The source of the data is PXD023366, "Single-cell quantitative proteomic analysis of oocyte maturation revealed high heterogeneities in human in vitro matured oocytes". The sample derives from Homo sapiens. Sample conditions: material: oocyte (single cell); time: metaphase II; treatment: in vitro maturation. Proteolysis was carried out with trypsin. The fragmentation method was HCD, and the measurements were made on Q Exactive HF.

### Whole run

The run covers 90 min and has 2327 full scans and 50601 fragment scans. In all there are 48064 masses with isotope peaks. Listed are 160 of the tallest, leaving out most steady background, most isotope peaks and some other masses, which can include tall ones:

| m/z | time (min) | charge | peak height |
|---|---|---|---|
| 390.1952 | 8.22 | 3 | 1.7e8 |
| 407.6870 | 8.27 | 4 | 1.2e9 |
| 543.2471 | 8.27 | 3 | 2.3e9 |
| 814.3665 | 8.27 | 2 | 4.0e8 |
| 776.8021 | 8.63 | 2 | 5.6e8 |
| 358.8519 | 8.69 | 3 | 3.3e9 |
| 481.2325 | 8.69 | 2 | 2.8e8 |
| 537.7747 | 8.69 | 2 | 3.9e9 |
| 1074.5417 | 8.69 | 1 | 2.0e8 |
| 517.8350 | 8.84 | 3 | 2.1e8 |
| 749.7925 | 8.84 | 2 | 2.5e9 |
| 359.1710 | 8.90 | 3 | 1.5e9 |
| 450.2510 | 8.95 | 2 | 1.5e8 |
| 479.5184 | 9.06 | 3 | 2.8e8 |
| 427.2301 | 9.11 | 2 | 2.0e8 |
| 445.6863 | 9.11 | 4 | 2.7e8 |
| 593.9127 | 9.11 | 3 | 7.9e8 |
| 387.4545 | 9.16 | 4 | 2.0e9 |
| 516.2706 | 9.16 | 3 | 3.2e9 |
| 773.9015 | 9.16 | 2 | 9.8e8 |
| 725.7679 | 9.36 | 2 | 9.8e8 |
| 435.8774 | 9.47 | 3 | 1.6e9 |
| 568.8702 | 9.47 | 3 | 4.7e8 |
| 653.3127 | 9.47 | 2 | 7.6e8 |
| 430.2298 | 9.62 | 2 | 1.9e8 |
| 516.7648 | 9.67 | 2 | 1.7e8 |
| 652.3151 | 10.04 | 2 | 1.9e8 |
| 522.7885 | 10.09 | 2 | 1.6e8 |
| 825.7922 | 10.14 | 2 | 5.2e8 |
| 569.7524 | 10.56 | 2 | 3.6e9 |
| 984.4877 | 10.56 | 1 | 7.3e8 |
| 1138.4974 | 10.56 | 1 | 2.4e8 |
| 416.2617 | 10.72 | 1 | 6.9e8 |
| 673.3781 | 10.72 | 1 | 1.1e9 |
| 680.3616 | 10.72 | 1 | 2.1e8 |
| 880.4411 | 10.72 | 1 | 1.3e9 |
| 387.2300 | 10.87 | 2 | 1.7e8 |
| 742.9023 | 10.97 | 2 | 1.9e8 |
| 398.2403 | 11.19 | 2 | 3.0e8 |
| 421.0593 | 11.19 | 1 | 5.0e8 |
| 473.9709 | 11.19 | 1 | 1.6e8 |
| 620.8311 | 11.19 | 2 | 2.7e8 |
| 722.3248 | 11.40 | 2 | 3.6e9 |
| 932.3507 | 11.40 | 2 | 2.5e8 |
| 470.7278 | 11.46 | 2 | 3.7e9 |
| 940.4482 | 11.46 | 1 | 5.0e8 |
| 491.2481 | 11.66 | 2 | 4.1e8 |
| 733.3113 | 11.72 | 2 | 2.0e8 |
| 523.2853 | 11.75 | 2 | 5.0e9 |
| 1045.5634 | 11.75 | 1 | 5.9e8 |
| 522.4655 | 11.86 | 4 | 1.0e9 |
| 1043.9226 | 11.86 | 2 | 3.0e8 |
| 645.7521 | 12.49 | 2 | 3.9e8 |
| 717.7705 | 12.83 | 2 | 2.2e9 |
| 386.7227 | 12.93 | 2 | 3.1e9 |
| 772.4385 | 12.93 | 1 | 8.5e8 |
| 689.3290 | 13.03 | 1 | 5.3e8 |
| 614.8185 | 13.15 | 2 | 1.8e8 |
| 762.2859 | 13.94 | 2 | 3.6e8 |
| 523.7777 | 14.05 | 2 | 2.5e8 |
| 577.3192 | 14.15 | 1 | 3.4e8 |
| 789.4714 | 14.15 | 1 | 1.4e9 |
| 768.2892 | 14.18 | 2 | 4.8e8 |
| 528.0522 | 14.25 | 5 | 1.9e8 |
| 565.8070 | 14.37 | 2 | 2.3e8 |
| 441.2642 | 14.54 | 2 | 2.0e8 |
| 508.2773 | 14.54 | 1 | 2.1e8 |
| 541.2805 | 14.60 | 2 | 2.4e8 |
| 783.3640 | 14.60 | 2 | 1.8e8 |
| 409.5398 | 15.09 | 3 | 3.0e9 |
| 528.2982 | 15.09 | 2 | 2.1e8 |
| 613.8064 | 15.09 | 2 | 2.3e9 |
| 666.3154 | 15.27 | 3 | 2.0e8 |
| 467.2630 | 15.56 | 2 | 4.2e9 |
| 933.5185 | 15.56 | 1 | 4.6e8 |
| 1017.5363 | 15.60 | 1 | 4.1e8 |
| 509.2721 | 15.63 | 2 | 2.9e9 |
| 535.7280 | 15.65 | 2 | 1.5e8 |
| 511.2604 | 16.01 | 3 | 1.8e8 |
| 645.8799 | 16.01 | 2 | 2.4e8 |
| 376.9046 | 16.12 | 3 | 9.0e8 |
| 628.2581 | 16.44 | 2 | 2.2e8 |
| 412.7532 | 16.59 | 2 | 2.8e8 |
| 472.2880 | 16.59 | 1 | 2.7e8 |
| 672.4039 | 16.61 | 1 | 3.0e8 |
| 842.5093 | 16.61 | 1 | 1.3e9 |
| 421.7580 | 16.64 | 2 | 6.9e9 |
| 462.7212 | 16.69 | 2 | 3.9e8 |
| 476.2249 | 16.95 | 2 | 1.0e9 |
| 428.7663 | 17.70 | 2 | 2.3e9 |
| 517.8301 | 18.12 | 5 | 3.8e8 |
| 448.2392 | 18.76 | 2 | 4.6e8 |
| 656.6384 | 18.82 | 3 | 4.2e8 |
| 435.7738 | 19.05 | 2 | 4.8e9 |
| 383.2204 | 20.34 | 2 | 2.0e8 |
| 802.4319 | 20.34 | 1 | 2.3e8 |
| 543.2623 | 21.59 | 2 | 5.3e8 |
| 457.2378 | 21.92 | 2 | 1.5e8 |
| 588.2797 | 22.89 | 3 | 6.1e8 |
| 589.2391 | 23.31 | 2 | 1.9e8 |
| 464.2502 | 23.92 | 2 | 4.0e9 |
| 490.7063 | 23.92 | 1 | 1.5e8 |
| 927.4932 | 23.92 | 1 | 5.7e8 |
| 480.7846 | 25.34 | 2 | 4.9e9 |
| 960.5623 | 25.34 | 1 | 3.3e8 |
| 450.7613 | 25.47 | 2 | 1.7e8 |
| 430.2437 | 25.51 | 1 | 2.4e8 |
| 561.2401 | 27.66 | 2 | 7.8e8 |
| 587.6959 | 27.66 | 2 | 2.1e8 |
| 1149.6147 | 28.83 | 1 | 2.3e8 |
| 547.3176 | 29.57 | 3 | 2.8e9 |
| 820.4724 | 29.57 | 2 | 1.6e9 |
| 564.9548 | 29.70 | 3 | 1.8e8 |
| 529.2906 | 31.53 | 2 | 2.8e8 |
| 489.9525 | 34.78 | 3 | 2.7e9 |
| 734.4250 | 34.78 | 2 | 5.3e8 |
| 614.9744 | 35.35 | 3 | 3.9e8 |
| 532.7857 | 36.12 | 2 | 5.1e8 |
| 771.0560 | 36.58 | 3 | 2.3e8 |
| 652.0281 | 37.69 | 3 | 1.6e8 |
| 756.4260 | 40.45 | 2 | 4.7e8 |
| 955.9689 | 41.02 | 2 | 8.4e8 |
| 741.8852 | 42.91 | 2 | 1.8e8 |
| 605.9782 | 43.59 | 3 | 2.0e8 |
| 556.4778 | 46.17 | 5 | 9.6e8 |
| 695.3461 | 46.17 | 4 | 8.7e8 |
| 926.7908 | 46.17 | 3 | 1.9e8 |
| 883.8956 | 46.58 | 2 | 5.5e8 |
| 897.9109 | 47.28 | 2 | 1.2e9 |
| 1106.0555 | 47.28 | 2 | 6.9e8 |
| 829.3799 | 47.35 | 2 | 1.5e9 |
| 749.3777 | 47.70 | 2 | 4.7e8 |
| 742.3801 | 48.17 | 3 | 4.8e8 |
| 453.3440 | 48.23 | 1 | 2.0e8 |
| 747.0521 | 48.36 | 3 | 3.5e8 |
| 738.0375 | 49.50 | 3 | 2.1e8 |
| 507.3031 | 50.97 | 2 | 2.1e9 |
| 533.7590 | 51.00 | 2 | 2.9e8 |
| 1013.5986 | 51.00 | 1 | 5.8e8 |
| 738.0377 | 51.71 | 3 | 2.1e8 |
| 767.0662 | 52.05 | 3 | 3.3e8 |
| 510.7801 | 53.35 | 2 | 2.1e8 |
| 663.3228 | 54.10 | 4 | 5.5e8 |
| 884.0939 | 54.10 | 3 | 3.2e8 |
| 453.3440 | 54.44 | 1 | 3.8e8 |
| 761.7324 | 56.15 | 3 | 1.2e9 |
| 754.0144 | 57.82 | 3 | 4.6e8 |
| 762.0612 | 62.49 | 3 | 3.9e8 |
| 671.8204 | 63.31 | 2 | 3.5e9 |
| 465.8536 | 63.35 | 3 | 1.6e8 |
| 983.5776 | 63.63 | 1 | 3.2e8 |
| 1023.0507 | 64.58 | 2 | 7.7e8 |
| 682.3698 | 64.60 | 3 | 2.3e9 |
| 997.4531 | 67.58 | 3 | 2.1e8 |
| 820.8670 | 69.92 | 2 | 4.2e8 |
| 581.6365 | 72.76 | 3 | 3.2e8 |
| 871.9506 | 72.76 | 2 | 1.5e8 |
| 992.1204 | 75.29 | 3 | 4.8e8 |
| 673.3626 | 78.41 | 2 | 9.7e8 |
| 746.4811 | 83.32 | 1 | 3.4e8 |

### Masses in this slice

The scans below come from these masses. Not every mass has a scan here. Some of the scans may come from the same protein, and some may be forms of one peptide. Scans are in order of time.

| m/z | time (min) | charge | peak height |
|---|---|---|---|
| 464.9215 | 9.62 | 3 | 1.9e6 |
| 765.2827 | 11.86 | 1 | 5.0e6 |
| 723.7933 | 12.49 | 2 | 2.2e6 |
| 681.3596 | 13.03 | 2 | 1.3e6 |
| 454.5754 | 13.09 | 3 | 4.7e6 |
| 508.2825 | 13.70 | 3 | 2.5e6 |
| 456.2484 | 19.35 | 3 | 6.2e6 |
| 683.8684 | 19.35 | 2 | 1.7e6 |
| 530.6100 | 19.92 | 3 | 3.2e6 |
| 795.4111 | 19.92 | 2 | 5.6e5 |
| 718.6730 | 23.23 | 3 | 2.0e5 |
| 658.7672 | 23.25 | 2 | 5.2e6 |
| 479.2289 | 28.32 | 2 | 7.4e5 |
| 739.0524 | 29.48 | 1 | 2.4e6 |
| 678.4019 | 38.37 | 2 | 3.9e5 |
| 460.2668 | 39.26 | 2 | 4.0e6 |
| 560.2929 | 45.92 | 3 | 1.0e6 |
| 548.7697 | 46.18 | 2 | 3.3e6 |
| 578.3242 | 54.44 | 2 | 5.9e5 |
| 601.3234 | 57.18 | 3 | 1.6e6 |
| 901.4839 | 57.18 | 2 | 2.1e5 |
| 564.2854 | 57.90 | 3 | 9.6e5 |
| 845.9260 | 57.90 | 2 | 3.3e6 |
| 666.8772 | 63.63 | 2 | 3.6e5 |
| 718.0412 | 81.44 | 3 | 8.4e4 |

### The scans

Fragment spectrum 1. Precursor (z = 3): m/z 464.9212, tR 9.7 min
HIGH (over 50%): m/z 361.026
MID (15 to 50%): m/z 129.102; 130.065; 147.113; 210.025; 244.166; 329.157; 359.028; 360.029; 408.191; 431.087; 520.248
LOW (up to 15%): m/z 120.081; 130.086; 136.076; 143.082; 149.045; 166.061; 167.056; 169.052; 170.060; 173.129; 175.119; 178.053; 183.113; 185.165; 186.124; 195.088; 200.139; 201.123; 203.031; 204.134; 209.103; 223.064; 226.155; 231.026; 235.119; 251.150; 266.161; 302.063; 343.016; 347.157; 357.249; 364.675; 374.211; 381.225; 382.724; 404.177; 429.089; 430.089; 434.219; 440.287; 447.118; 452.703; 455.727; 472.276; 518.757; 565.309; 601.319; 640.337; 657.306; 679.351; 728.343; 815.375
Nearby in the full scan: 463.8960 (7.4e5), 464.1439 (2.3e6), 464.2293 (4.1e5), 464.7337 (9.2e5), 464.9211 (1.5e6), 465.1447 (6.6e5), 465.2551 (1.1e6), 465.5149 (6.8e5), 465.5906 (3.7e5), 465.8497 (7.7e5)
Candidate peptides:
1) LHKGENIEDIPK (0.90)
Identified fragments: {"147.113": "y1", "244.166": "y2", "357.249": "y3", "472.276": "y4", "601.319": "y5", "640.337": "y11^2", "251.150": "b2", "565.309": "b5", "679.351": "b6", "518.757": "b9^2", "129.102": "y1-H2O", "130.086": "y1-NH3", "226.155": "y2-H2O"}

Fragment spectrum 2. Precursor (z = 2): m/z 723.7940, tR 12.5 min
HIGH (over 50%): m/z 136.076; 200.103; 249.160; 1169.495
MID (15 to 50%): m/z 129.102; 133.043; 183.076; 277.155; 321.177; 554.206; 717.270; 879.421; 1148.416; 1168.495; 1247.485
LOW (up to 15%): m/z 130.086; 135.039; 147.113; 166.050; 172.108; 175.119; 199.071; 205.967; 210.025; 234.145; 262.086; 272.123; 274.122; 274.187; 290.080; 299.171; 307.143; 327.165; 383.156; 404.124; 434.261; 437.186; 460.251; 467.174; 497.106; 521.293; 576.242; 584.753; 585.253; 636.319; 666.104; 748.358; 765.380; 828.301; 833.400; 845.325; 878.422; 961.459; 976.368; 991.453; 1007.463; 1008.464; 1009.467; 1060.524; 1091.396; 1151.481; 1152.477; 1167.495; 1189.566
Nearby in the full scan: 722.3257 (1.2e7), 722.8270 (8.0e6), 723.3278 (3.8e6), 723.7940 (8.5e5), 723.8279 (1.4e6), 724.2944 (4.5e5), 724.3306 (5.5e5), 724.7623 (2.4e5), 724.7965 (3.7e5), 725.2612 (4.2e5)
Candidate peptides:
1) AQVGDMQYSC(cam)C(cam)K (0.99)
Identified fragments: {"147.113": "y1", "307.143": "y2", "467.174": "y3", "554.206": "y4", "717.270": "y5", "845.325": "y6", "976.368": "y7", "1091.396": "y8", "1148.416": "y9", "1247.485": "y10", "200.103": "b2", "299.171": "b3", "129.102": "y1-H2O", "130.086": "y1-NH3", "828.301": "y6-NH3", "183.076": "b2-NH3", "172.108": "a2", "272.123": "int VGD", "133.043": "immonium C(cam)", "136.076": "immonium Y"}
Looks chimeric with: YIC(cam)ENQDSISSK (2+), giving y2 234.145, b2 277.155, y3 321.177, y4 434.261, b3 437.186, y5 521.293, y6 636.319, y8 878.422, y9 1007.463, y10 1167.495

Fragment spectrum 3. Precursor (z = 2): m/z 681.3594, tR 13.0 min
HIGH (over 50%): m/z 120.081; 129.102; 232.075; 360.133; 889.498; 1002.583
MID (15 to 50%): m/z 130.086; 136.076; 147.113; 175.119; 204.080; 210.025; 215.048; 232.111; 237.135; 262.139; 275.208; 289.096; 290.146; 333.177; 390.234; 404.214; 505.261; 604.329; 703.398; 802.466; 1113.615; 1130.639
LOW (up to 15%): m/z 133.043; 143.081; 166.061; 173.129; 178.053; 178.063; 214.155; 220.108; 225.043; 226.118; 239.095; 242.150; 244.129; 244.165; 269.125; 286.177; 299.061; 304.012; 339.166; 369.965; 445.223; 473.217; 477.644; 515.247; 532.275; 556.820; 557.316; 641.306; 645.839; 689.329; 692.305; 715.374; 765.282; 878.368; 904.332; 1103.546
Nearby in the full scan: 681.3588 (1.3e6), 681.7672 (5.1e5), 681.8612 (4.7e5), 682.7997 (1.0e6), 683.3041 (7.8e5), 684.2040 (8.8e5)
Candidate peptides:
1) AC(cam)QLSVVVDDKK (0.99)
Identified fragments: {"147.113": "y1", "275.208": "y2", "390.234": "y3", "505.261": "y4", "604.329": "y5", "703.398": "y6", "802.466": "y7", "889.498": "y8", "1002.583": "y9", "1130.639": "y10", "645.839": "y11^2", "232.075": "b2", "360.133": "b3", "473.217": "b4", "129.102": "y1-H2O", "130.086": "y1-NH3", "1113.615": "y10-NH3", "556.820": "y10-H2O^2", "557.316": "y10-NH3^2", "641.306": "b6-H2O", "204.080": "a2", "445.223": "a4", "214.155": "int QL-CO", "242.150": "int QL", "244.129": "int DK", "286.177": "int SVV", "289.096": "int C(cam)Q", "133.043": "immonium C(cam)"}

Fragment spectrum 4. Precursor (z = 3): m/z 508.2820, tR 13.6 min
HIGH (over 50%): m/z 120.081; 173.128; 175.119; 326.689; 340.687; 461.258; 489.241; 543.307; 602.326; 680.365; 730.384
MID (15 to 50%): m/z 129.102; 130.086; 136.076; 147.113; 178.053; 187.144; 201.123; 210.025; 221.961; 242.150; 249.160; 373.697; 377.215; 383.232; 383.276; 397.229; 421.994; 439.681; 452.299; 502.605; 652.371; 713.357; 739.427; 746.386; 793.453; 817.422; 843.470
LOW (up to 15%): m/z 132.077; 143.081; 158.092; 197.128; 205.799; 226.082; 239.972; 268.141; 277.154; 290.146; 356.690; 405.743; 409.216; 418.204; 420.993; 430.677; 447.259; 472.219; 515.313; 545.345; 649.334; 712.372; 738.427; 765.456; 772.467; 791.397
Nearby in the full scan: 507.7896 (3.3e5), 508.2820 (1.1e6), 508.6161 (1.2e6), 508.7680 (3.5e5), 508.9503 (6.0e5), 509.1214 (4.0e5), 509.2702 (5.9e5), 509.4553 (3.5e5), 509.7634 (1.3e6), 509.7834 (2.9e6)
Candidate peptides:
1) RLLC(cam)HLQLAQDR (0.99)
Identified fragments: {"175.119": "y1", "290.146": "y2", "418.204": "y3", "489.241": "y4", "602.326": "y5", "730.384": "y6", "843.470": "y7", "383.276": "b3", "543.307": "b4", "680.365": "b5", "340.687": "b5^2", "793.453": "b6", "397.229": "b6^2", "461.258": "b7^2", "158.092": "y1-NH3", "472.219": "y4-NH3", "712.372": "y6-H2O", "713.357": "y6-NH3", "356.690": "y6-H2O^2", "515.313": "a4", "652.371": "a5", "765.456": "a6", "502.605": "parent-NH3^3", "242.150": "int LQ"}

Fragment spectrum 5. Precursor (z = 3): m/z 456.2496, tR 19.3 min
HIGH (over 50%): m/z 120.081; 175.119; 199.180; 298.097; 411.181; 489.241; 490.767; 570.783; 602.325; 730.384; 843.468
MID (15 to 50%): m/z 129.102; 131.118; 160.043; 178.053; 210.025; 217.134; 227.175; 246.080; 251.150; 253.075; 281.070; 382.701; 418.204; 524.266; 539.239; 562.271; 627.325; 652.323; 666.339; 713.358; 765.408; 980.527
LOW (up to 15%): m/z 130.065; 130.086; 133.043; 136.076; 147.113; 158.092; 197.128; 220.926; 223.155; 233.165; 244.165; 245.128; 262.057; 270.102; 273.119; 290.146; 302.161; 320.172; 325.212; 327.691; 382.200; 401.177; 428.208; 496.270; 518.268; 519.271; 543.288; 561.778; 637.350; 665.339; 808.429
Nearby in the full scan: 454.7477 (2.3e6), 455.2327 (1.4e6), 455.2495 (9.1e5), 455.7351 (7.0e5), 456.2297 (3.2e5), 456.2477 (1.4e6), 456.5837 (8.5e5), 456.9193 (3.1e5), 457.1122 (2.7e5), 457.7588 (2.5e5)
Relative to scan 4, the neutral mass is about 156.10 Da lighter. Shared peaks include that scan's y1, y2, y3, y4, y5, y6 and y7. Moved by the same mass: that scan's b3 to 227.175 (b2 here), b5 to 524.266 (b4 here), b6 to 637.350 (b5 here).
Candidate peptides:
1) LLC(cam)HLQLAQDR (0.99)
Identified fragments: {"175.119": "y1", "290.146": "y2", "418.204": "y3", "489.241": "y4", "602.325": "y5", "730.384": "y6", "843.468": "y7", "980.527": "y8", "490.767": "y8^2", "570.783": "y9^2", "627.325": "y10^2", "227.175": "b2", "524.266": "b4", "637.350": "b5", "765.408": "b6", "158.092": "y1-NH3", "273.119": "y2-NH3", "401.177": "y3-NH3", "713.358": "y6-NH3", "561.778": "y9-H2O^2", "562.271": "y9-NH3^2", "199.180": "a2", "496.270": "a4", "223.155": "int HL-CO", "251.150": "int HL", "270.102": "int C(cam)H-CO", "298.097": "int C(cam)H", "411.181": "int LC(cam)H", "539.239": "int C(cam)HLQ", "133.043": "immonium C(cam)"}

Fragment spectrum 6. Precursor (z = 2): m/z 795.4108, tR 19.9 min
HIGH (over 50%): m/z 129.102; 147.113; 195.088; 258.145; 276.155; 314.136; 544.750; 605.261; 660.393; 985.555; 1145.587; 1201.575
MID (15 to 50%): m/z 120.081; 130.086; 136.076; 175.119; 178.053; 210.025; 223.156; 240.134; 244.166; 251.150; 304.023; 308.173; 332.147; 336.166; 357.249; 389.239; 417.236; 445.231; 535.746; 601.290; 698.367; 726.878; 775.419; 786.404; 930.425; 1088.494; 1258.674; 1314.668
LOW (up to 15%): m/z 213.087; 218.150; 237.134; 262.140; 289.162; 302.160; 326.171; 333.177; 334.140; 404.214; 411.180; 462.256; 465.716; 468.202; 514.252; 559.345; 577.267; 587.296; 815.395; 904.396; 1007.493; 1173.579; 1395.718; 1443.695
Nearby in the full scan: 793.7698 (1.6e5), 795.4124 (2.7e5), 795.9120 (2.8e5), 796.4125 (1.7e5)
Candidate peptides:
1) HGHLC(cam)PIDTGLIEK (0.99)
Identified fragments: {"147.113": "y1", "276.155": "y2", "389.239": "y3", "559.345": "y5", "660.393": "y6", "775.419": "y7", "985.555": "y9", "1145.587": "y10", "1258.674": "y11", "1395.718": "y12", "698.367": "y12^2", "726.878": "y13^2", "195.088": "b2", "332.147": "b3", "445.231": "b4", "605.261": "b5", "815.395": "b7", "930.425": "b8", "465.716": "b8^2", "1088.494": "b10", "544.750": "b10^2", "1201.575": "b11", "601.290": "b11^2", "1314.668": "b12", "1443.695": "b13", "129.102": "y1-H2O", "130.086": "y1-NH3", "258.145": "y2-H2O", "314.136": "b3-H2O", "535.746": "b10-H2O^2", "417.236": "a4", "577.267": "a5", "1173.579": "a11", "786.404": "parent-H2O^2", "223.156": "int HL-CO", "251.150": "int HL", "308.173": "int GHL", "326.171": "int PID", "411.180": "int HLC(cam)", "468.202": "int GHLC(cam)"}

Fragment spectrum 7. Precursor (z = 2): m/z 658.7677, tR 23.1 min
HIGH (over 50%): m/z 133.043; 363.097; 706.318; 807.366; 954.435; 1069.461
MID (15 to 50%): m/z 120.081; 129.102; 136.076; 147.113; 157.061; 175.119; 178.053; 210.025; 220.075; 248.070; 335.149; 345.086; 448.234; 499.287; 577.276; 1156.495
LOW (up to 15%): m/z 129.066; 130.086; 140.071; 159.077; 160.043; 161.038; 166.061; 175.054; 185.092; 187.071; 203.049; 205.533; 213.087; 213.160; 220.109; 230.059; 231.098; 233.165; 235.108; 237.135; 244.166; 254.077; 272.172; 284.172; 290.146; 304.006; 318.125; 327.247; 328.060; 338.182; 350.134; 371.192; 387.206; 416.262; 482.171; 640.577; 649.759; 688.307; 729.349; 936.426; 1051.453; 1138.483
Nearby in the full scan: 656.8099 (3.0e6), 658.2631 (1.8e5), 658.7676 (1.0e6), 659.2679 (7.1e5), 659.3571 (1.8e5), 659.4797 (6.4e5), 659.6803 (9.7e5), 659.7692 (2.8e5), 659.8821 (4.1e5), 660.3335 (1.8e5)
Candidate peptides:
1) C(cam)SDFTEEIC(cam)R (0.99)
Identified fragments: {"175.119": "y1", "335.149": "y2", "448.234": "y3", "577.276": "y4", "706.318": "y5", "807.366": "y6", "954.435": "y7", "1069.461": "y8", "1156.495": "y9", "248.070": "b2", "363.097": "b3", "318.125": "y2-NH3", "688.307": "y5-H2O", "936.426": "y7-H2O", "1051.453": "y8-H2O", "1138.483": "y9-H2O", "230.059": "b2-H2O", "345.086": "b3-H2O", "133.043": "a1", "220.075": "a2", "649.759": "parent-H2O^2", "213.087": "int TE-H2O", "231.098": "int TE", "350.134": "int SDF", "120.081": "immonium F"}

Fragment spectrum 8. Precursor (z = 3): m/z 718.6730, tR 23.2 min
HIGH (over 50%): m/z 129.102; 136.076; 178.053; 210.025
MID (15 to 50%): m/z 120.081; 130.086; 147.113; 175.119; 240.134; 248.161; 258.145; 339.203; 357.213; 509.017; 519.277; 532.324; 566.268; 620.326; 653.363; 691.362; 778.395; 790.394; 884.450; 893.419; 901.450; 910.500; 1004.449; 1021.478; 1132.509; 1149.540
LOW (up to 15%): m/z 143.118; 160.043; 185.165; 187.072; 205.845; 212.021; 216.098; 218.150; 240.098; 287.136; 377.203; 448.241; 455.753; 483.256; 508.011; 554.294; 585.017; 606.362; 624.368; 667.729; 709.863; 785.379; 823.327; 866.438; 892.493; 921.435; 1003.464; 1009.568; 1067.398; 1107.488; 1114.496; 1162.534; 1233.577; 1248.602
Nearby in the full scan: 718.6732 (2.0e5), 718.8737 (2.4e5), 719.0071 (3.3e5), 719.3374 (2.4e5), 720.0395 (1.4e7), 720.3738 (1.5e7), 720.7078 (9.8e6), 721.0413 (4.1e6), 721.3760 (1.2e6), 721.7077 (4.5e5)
Candidate peptides:
1) EELREQVYDAMGEKEEAK (0.90)
Identified fragments: {"147.113": "y1", "218.150": "y2", "790.394": "y7", "921.435": "y8", "785.379": "b6", "884.450": "b7", "1162.534": "b9", "1233.577": "b10", "1004.449": "b17^2", "129.102": "y1-H2O", "130.086": "y1-NH3", "866.438": "b7-H2O", "136.076": "immonium Y"}

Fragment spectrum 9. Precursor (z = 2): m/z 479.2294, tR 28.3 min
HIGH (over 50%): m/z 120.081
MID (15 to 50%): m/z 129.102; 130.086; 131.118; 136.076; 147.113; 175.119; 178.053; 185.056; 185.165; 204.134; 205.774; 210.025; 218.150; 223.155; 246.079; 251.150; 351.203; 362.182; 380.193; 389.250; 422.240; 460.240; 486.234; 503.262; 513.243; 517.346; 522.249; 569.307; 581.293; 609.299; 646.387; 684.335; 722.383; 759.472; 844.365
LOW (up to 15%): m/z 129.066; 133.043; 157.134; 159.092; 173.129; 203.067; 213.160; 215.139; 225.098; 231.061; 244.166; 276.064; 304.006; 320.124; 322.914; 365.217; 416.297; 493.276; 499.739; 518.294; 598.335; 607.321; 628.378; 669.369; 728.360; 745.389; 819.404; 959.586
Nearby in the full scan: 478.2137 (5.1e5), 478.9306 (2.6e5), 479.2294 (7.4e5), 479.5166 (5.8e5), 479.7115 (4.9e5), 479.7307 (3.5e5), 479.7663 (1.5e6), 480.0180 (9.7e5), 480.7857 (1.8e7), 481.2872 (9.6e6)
Candidate peptides:
1) IC(cam)DFGFAK (0.98)
Identified fragments: {"147.113": "y1", "218.150": "y2", "365.217": "y3", "422.240": "y4", "569.307": "y5", "684.335": "y6", "844.365": "y7", "129.102": "y1-H2O", "130.086": "y1-NH3", "320.124": "int DFG", "120.081": "immonium F", "133.043": "immonium C(cam)"}

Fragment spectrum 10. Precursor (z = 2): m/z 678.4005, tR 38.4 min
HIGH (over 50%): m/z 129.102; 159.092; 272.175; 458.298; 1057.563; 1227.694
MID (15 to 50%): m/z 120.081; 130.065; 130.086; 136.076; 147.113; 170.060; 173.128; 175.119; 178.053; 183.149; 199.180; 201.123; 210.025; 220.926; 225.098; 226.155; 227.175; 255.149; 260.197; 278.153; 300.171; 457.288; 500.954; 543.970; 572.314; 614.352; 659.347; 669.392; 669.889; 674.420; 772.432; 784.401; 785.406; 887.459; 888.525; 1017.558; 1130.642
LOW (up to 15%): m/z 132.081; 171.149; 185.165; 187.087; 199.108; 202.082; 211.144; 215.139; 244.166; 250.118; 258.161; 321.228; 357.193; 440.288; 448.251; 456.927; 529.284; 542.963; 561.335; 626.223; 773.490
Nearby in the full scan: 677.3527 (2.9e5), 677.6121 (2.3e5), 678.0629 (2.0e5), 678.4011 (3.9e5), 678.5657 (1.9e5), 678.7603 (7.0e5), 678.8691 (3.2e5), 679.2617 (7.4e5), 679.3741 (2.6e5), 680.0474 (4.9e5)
Candidate peptides:
1) KPIEDVLLSSVR (0.99)
Identified fragments: {"175.119": "y1", "448.251": "y4", "561.335": "y5", "674.420": "y6", "773.490": "y7", "1017.558": "y9", "1130.642": "y10", "1227.694": "y11", "614.352": "y11^2", "226.155": "b2", "321.228": "b3-H2O", "669.392": "parent-H2O^2", "669.889": "parent-NH3^2"}

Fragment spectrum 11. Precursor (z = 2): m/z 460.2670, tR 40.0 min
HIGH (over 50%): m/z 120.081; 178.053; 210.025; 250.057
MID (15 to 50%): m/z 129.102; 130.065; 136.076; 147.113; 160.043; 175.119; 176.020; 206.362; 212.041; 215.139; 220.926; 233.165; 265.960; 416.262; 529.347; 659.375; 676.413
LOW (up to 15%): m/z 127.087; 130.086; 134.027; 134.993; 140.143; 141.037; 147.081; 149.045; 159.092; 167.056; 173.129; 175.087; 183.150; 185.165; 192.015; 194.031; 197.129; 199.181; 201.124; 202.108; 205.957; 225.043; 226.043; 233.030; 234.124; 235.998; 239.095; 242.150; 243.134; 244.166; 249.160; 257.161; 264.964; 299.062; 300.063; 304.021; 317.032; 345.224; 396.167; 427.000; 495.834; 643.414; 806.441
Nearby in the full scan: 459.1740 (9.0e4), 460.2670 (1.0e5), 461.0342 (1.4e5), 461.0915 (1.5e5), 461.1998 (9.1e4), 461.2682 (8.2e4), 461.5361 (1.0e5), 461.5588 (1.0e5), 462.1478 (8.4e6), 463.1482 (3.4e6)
Candidate peptides:
1) LFGNILDK (0.90)
Identified fragments: {"147.113": "y1", "659.375": "y6", "806.441": "y7", "129.102": "y1-H2O", "130.086": "y1-NH3", "233.165": "a2", "120.081": "immonium F"}

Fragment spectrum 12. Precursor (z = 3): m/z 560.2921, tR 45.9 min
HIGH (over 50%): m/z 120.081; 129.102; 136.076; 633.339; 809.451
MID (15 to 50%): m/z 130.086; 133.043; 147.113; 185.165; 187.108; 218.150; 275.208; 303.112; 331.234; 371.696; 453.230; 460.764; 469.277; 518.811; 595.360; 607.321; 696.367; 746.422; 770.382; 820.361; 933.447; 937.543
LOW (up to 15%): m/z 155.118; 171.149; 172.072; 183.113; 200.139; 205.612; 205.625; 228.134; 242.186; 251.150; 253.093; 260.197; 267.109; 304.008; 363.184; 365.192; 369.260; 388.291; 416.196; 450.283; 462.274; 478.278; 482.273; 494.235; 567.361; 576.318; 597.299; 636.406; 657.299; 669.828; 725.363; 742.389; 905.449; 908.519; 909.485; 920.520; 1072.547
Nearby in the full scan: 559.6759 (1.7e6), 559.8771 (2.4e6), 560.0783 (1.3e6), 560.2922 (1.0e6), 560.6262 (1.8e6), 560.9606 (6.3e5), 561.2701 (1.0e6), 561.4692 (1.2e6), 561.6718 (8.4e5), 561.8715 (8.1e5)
Candidate peptides:
1) INIHEYYLGNMLAK (0.99)
Identified fragments: {"147.113": "y1", "218.150": "y2", "331.234": "y3", "462.274": "y4", "576.318": "y5", "633.339": "y6", "746.422": "y7", "909.485": "y8", "1072.547": "y9", "669.828": "y11^2", "228.134": "b2", "478.278": "b4", "607.321": "b5", "770.382": "b6", "933.447": "b7", "129.102": "y1-H2O", "130.086": "y1-NH3", "200.139": "a2", "450.283": "a4", "742.389": "a6", "905.449": "a7", "303.112": "int GNM", "365.192": "int NIH", "416.196": "int LGNM", "494.235": "int NIHE", "136.076": "immonium Y"}
Looks chimeric with: LVRPEVDVM(ox)C(cam)TAFHDNEETFLKK (5+), giving y2 275.208, b3 369.260, y3 388.291, b5 595.360, y5 636.406, b7 809.451, b8 908.519

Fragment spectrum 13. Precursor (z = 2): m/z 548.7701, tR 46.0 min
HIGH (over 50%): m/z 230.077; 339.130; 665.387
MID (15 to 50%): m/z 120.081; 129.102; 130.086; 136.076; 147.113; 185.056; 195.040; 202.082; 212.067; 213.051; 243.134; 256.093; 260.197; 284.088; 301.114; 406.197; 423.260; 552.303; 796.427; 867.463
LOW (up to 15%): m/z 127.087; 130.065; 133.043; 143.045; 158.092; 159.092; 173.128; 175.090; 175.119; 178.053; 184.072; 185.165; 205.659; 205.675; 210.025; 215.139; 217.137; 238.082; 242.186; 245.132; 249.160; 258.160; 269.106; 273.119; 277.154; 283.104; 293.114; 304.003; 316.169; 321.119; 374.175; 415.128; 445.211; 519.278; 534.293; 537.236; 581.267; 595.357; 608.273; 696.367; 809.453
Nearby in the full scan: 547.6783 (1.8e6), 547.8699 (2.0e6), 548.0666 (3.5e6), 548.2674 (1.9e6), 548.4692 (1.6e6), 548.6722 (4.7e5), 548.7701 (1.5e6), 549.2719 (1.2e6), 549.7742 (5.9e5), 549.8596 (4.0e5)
Candidate peptides:
1) DNAMLEYLK (0.99)
Identified fragments: {"147.113": "y1", "260.197": "y2", "423.260": "y3", "552.303": "y4", "665.387": "y5", "796.427": "y6", "867.463": "y7", "230.077": "b2", "301.114": "b3", "129.102": "y1-H2O", "130.086": "y1-NH3", "242.186": "y2-H2O", "534.293": "y4-H2O", "212.067": "b2-H2O", "213.051": "b2-NH3", "283.104": "b3-H2O", "284.088": "b3-NH3", "415.128": "b4-NH3", "202.082": "a2", "273.119": "a3", "215.139": "int LE-CO", "217.137": "int ML-CO", "243.134": "int LE", "245.132": "int ML", "249.160": "int YL-CO", "277.154": "int YL", "293.114": "int EY", "316.169": "int AML", "374.175": "int MLE", "406.197": "int LEY", "445.211": "int AMLE", "519.278": "int LEYL", "537.236": "int MLEY", "136.076": "immonium Y"}

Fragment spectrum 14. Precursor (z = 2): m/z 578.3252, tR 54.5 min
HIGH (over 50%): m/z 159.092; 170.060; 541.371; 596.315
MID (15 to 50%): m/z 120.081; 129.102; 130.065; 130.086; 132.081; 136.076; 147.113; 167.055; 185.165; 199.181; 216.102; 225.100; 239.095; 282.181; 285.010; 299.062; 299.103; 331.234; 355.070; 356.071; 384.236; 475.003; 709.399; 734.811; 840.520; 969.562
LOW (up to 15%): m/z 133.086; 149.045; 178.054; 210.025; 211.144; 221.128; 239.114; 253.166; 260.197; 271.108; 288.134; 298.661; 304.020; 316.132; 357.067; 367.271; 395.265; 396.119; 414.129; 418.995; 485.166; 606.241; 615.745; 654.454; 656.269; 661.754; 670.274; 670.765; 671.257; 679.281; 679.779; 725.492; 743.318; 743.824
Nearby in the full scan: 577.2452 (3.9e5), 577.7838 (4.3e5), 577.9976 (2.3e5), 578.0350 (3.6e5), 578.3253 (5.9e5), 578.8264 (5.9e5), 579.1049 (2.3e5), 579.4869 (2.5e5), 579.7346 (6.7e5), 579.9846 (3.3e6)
Candidate peptides:
1) WEDAIPLALK (0.99)
Identified fragments: {"147.113": "y1", "260.197": "y2", "331.234": "y3", "541.371": "y5", "654.454": "y6", "725.492": "y7", "840.520": "y8", "969.562": "y9", "316.132": "b2", "129.102": "y1-H2O", "130.086": "y1-NH3", "288.134": "a2", "282.181": "int AIP", "395.265": "int AIPL", "159.092": "immonium W"}

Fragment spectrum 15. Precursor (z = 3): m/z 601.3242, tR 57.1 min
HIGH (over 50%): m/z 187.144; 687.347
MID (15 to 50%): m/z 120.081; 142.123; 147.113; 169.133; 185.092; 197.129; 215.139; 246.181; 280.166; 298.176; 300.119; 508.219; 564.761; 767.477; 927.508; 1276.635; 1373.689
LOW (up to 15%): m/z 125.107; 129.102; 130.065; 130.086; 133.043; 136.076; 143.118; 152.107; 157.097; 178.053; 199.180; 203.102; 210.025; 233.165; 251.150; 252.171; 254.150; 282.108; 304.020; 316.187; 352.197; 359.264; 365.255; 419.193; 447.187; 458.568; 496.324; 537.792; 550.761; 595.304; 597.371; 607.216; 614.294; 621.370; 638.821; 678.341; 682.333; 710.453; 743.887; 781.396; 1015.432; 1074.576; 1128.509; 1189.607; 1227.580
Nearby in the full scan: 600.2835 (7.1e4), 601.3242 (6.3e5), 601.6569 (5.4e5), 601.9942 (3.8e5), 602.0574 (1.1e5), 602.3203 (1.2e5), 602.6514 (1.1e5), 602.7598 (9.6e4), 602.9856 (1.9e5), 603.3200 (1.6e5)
Candidate peptides:
1) LTTLPSDFC(cam)GLTHLVK (0.99)
Identified fragments: {"147.113": "y1", "246.181": "y2", "359.264": "y3", "496.324": "y4", "597.371": "y5", "710.453": "y6", "767.477": "y7", "927.508": "y8", "1074.576": "y9", "537.792": "y9^2", "1189.607": "y10", "595.304": "y10^2", "1276.635": "y11", "638.821": "y11^2", "1373.689": "y12", "687.347": "y12^2", "743.887": "y13^2", "215.139": "b2", "316.187": "b3", "129.102": "y1-H2O", "130.086": "y1-NH3", "678.341": "y12-H2O^2", "197.129": "b2-H2O", "298.176": "b3-H2O", "187.144": "a2", "157.097": "int PS-CO", "185.092": "int PS", "203.102": "int TT", "251.150": "int HL", "282.108": "int PSD-H2O", "300.119": "int PSD", "352.197": "int LTH", "447.187": "int PSDF", "607.216": "int PSDFC(cam)", "120.081": "immonium F", "133.043": "immonium C(cam)"}

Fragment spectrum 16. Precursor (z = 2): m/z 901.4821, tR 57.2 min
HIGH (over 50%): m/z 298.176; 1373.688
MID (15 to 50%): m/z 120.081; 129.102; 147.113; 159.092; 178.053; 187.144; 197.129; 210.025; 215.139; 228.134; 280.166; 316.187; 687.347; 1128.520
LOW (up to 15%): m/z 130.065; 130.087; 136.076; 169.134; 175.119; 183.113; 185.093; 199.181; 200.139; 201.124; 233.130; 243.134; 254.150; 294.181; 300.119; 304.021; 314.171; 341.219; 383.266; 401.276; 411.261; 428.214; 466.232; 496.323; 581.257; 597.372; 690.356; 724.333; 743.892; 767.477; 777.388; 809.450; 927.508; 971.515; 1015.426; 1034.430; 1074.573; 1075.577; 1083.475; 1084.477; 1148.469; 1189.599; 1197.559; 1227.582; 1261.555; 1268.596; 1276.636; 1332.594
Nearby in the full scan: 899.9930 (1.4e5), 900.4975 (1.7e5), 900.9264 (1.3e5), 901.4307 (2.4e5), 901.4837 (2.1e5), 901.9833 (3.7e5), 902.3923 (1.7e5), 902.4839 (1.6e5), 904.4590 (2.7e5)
The same neutral mass as scan 15, at another charge and at about the same time. The peaks in common include that scan's y7, y8, y9, y10, y11, y12, y12^2 and y13^2.
Candidate peptides:
1) LTTLPSDFC(cam)GLTHLVK (0.99)
Identified fragments: {"147.113": "y1", "496.323": "y4", "597.372": "y5", "767.477": "y7", "927.508": "y8", "1074.573": "y9", "1189.599": "y10", "1276.636": "y11", "1373.688": "y12", "687.347": "y12^2", "743.892": "y13^2", "215.139": "b2", "316.187": "b3", "129.102": "y1-H2O", "130.087": "y1-NH3", "197.129": "b2-H2O", "298.176": "b3-H2O", "411.261": "b4-H2O", "187.144": "a2", "185.093": "int PS", "300.119": "int PSD", "120.081": "immonium F", "1075.577": "y9 iso1"}

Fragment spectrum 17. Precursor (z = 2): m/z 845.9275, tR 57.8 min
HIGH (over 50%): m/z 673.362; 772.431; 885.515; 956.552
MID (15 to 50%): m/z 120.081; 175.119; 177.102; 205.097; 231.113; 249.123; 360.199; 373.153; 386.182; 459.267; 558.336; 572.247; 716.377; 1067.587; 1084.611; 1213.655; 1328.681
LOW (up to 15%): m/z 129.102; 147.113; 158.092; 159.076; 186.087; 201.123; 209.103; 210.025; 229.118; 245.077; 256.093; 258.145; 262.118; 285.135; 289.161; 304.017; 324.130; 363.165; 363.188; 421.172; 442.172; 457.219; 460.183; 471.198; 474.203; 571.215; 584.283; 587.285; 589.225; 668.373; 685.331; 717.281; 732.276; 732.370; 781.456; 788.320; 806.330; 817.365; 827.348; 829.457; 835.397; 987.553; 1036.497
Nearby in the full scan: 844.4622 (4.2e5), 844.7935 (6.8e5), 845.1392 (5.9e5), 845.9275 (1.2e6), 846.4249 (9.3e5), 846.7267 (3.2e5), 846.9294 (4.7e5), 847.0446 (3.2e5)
Candidate peptides:
1) GFGTDEQAIVDVVANR (0.99)
Identified fragments: {"175.119": "y1", "289.161": "y2", "360.199": "y3", "459.267": "y4", "558.336": "y5", "673.362": "y6", "772.431": "y7", "885.515": "y8", "956.552": "y9", "1084.611": "y10", "1213.655": "y11", "1328.681": "y12", "205.097": "b2", "262.118": "b3", "363.165": "b4", "806.330": "b8", "158.092": "y1-NH3", "1067.587": "y10-NH3", "460.183": "b5-H2O", "589.225": "b6-H2O", "717.281": "b7-H2O", "788.320": "b8-H2O", "177.102": "a2", "159.076": "int GT", "186.087": "int AN", "245.077": "int DE", "421.172": "int FGTD", "120.081": "immonium F"}

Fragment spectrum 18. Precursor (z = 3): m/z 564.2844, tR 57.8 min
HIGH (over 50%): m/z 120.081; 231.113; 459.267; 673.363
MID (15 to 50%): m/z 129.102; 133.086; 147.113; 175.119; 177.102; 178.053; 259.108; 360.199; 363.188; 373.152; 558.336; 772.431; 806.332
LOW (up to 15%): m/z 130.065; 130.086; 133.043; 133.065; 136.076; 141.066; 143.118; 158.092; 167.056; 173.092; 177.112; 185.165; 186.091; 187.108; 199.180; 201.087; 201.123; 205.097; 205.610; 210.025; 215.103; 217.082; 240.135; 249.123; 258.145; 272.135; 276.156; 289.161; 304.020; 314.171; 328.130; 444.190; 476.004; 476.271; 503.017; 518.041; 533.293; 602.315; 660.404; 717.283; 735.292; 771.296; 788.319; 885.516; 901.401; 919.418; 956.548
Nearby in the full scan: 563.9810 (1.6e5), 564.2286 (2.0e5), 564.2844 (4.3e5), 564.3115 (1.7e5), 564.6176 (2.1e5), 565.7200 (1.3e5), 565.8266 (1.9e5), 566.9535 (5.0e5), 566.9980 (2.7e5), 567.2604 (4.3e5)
The same neutral mass as scan 17, in a different charge state and at about the same time. Recurring here: scan 17's y2, y3, y4, y5, y6, y7, y8 and y9.
Candidate peptides:
1) GFGTDEQAIVDVVANR (0.99)
Identified fragments: {"175.119": "y1", "289.161": "y2", "360.199": "y3", "459.267": "y4", "558.336": "y5", "673.363": "y6", "772.431": "y7", "885.516": "y8", "956.548": "y9", "205.097": "b2", "735.292": "b7", "806.332": "b8", "919.418": "b9", "158.092": "y1-NH3", "272.135": "y2-NH3", "717.283": "b7-H2O", "788.319": "b8-H2O", "901.401": "b9-H2O", "177.102": "a2", "187.108": "int VD-CO", "215.103": "int VD", "217.082": "int TD", "314.171": "int VDV", "120.081": "immonium F"}

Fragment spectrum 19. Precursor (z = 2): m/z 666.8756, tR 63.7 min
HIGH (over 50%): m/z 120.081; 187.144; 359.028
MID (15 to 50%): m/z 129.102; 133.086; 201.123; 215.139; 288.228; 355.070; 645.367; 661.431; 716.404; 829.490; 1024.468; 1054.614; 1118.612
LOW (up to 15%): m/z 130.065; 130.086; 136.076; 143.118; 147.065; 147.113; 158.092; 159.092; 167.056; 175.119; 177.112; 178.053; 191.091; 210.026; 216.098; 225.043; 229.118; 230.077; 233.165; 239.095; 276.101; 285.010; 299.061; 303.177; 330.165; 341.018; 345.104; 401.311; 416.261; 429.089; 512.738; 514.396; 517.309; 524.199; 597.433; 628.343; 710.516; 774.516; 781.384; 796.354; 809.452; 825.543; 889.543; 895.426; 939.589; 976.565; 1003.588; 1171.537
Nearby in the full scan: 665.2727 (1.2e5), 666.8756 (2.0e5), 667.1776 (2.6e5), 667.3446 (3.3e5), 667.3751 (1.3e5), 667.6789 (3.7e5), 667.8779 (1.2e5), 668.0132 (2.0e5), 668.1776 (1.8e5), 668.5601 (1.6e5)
Candidate peptides:
1) LNEFLAQTLQR (0.90)
Identified fragments: {"175.119": "y1", "303.177": "y2", "416.261": "y3", "517.309": "y4", "645.367": "y5", "716.404": "y6", "829.490": "y7", "976.565": "y8", "158.092": "y1-NH3", "628.343": "y5-NH3", "120.081": "immonium F"}

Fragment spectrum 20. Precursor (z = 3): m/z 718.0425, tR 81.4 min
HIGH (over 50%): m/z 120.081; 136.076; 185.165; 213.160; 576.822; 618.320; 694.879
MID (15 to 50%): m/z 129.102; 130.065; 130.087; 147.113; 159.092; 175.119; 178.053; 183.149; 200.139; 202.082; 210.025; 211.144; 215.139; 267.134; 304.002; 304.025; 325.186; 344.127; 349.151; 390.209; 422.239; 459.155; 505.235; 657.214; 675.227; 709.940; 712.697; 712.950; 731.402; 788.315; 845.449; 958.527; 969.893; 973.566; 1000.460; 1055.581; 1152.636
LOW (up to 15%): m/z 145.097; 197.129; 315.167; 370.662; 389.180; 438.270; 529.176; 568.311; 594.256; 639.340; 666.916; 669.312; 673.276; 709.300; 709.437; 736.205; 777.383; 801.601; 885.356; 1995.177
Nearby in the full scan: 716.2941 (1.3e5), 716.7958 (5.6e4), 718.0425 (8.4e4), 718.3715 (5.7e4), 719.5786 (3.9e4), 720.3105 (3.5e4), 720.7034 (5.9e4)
Candidate peptides:
1) LVLPMDDSEPPLNLLDNTR (0.90)
Identified fragments: {"175.119": "y1", "390.209": "y3", "505.235": "y4", "618.320": "y5", "731.402": "y6", "845.449": "y7", "958.527": "y8", "1055.581": "y9", "1152.636": "y10", "576.822": "y10^2", "213.160": "b2", "1000.460": "b9", "568.311": "y10-NH3^2", "185.165": "a2", "325.186": "int PLN", "344.127": "int PMD", "422.239": "int PPLN", "438.270": "int PLNL", "459.155": "int PMDD", "675.227": "int PMDDSE"}

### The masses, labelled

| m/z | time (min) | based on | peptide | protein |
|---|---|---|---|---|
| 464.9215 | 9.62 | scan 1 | LHKGENIEDIPK | CCDC25 |
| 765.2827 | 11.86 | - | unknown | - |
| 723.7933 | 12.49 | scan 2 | AQVGDMQYSC(cam)C(cam)K | CCNI2 |
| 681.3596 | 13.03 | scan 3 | AC(cam)QLSVVVDDKK | DNMT1 |
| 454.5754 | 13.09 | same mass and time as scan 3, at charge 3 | AC(cam)QLSVVVDDKK | DNMT1 |
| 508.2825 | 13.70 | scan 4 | RLLC(cam)HLQLAQDR | CCNI2 |
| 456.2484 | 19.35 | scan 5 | LLC(cam)HLQLAQDR | CCNI2 |
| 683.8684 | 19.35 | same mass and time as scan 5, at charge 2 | LLC(cam)HLQLAQDR | CCNI2 |
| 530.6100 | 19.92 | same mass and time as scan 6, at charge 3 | HGHLC(cam)PIDTGLIEK | DNMT1 |
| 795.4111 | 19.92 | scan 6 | HGHLC(cam)PIDTGLIEK | DNMT1 |
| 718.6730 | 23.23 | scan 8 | EELREQVYDAMGEKEEAK | NASP |
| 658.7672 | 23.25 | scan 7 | C(cam)SDFTEEIC(cam)R | IDH3A |
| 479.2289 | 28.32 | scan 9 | IC(cam)DFGFAK | RPS6KA3 (or a close relative) |
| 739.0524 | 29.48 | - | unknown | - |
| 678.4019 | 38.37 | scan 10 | KPIEDVLLSSVR | PDCL3 |
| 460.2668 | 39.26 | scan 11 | LFGNILDK | DNMT1 |
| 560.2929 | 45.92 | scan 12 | INIHEYYLGNMLAK | ERLEC1 |
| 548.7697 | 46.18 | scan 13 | DNAMLEYLK | EZR |
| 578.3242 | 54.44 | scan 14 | WEDAIPLALK | LTA4H |
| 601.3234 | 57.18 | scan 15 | LTTLPSDFC(cam)GLTHLVK | LRRC59 |
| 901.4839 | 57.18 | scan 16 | LTTLPSDFC(cam)GLTHLVK | LRRC59 |
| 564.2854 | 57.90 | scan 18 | GFGTDEQAIVDVVANR | ANXA7 |
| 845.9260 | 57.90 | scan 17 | GFGTDEQAIVDVVANR | ANXA7 |
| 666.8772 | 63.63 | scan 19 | LNEFLAQTLQR | LTA4H |
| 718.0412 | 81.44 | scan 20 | LVLPMDDSEPPLNLLDNTR | SLC9A6 |

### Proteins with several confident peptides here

- Scans 2, 4 and 5: 3 peptides of Cyclin-I2 (CCNI2, Q6ZMN8). These scans cover residues 121-132 and 334-345 of its 369 residues.
- Scans 3, 6 and 11: 3 peptides of DNA (cytosine-5)-methyltransferase 1 (DNMT1, P26358). These scans cover residues 416-429, 1338-1349 and 1565-1572 of its 1616 residues.
- Scans 14 and 19: 2 peptides of Leukotriene A-4 hydrolase (LTA4H, P09960). These scans cover residues 500-510 and 548-557 of its 611 residues.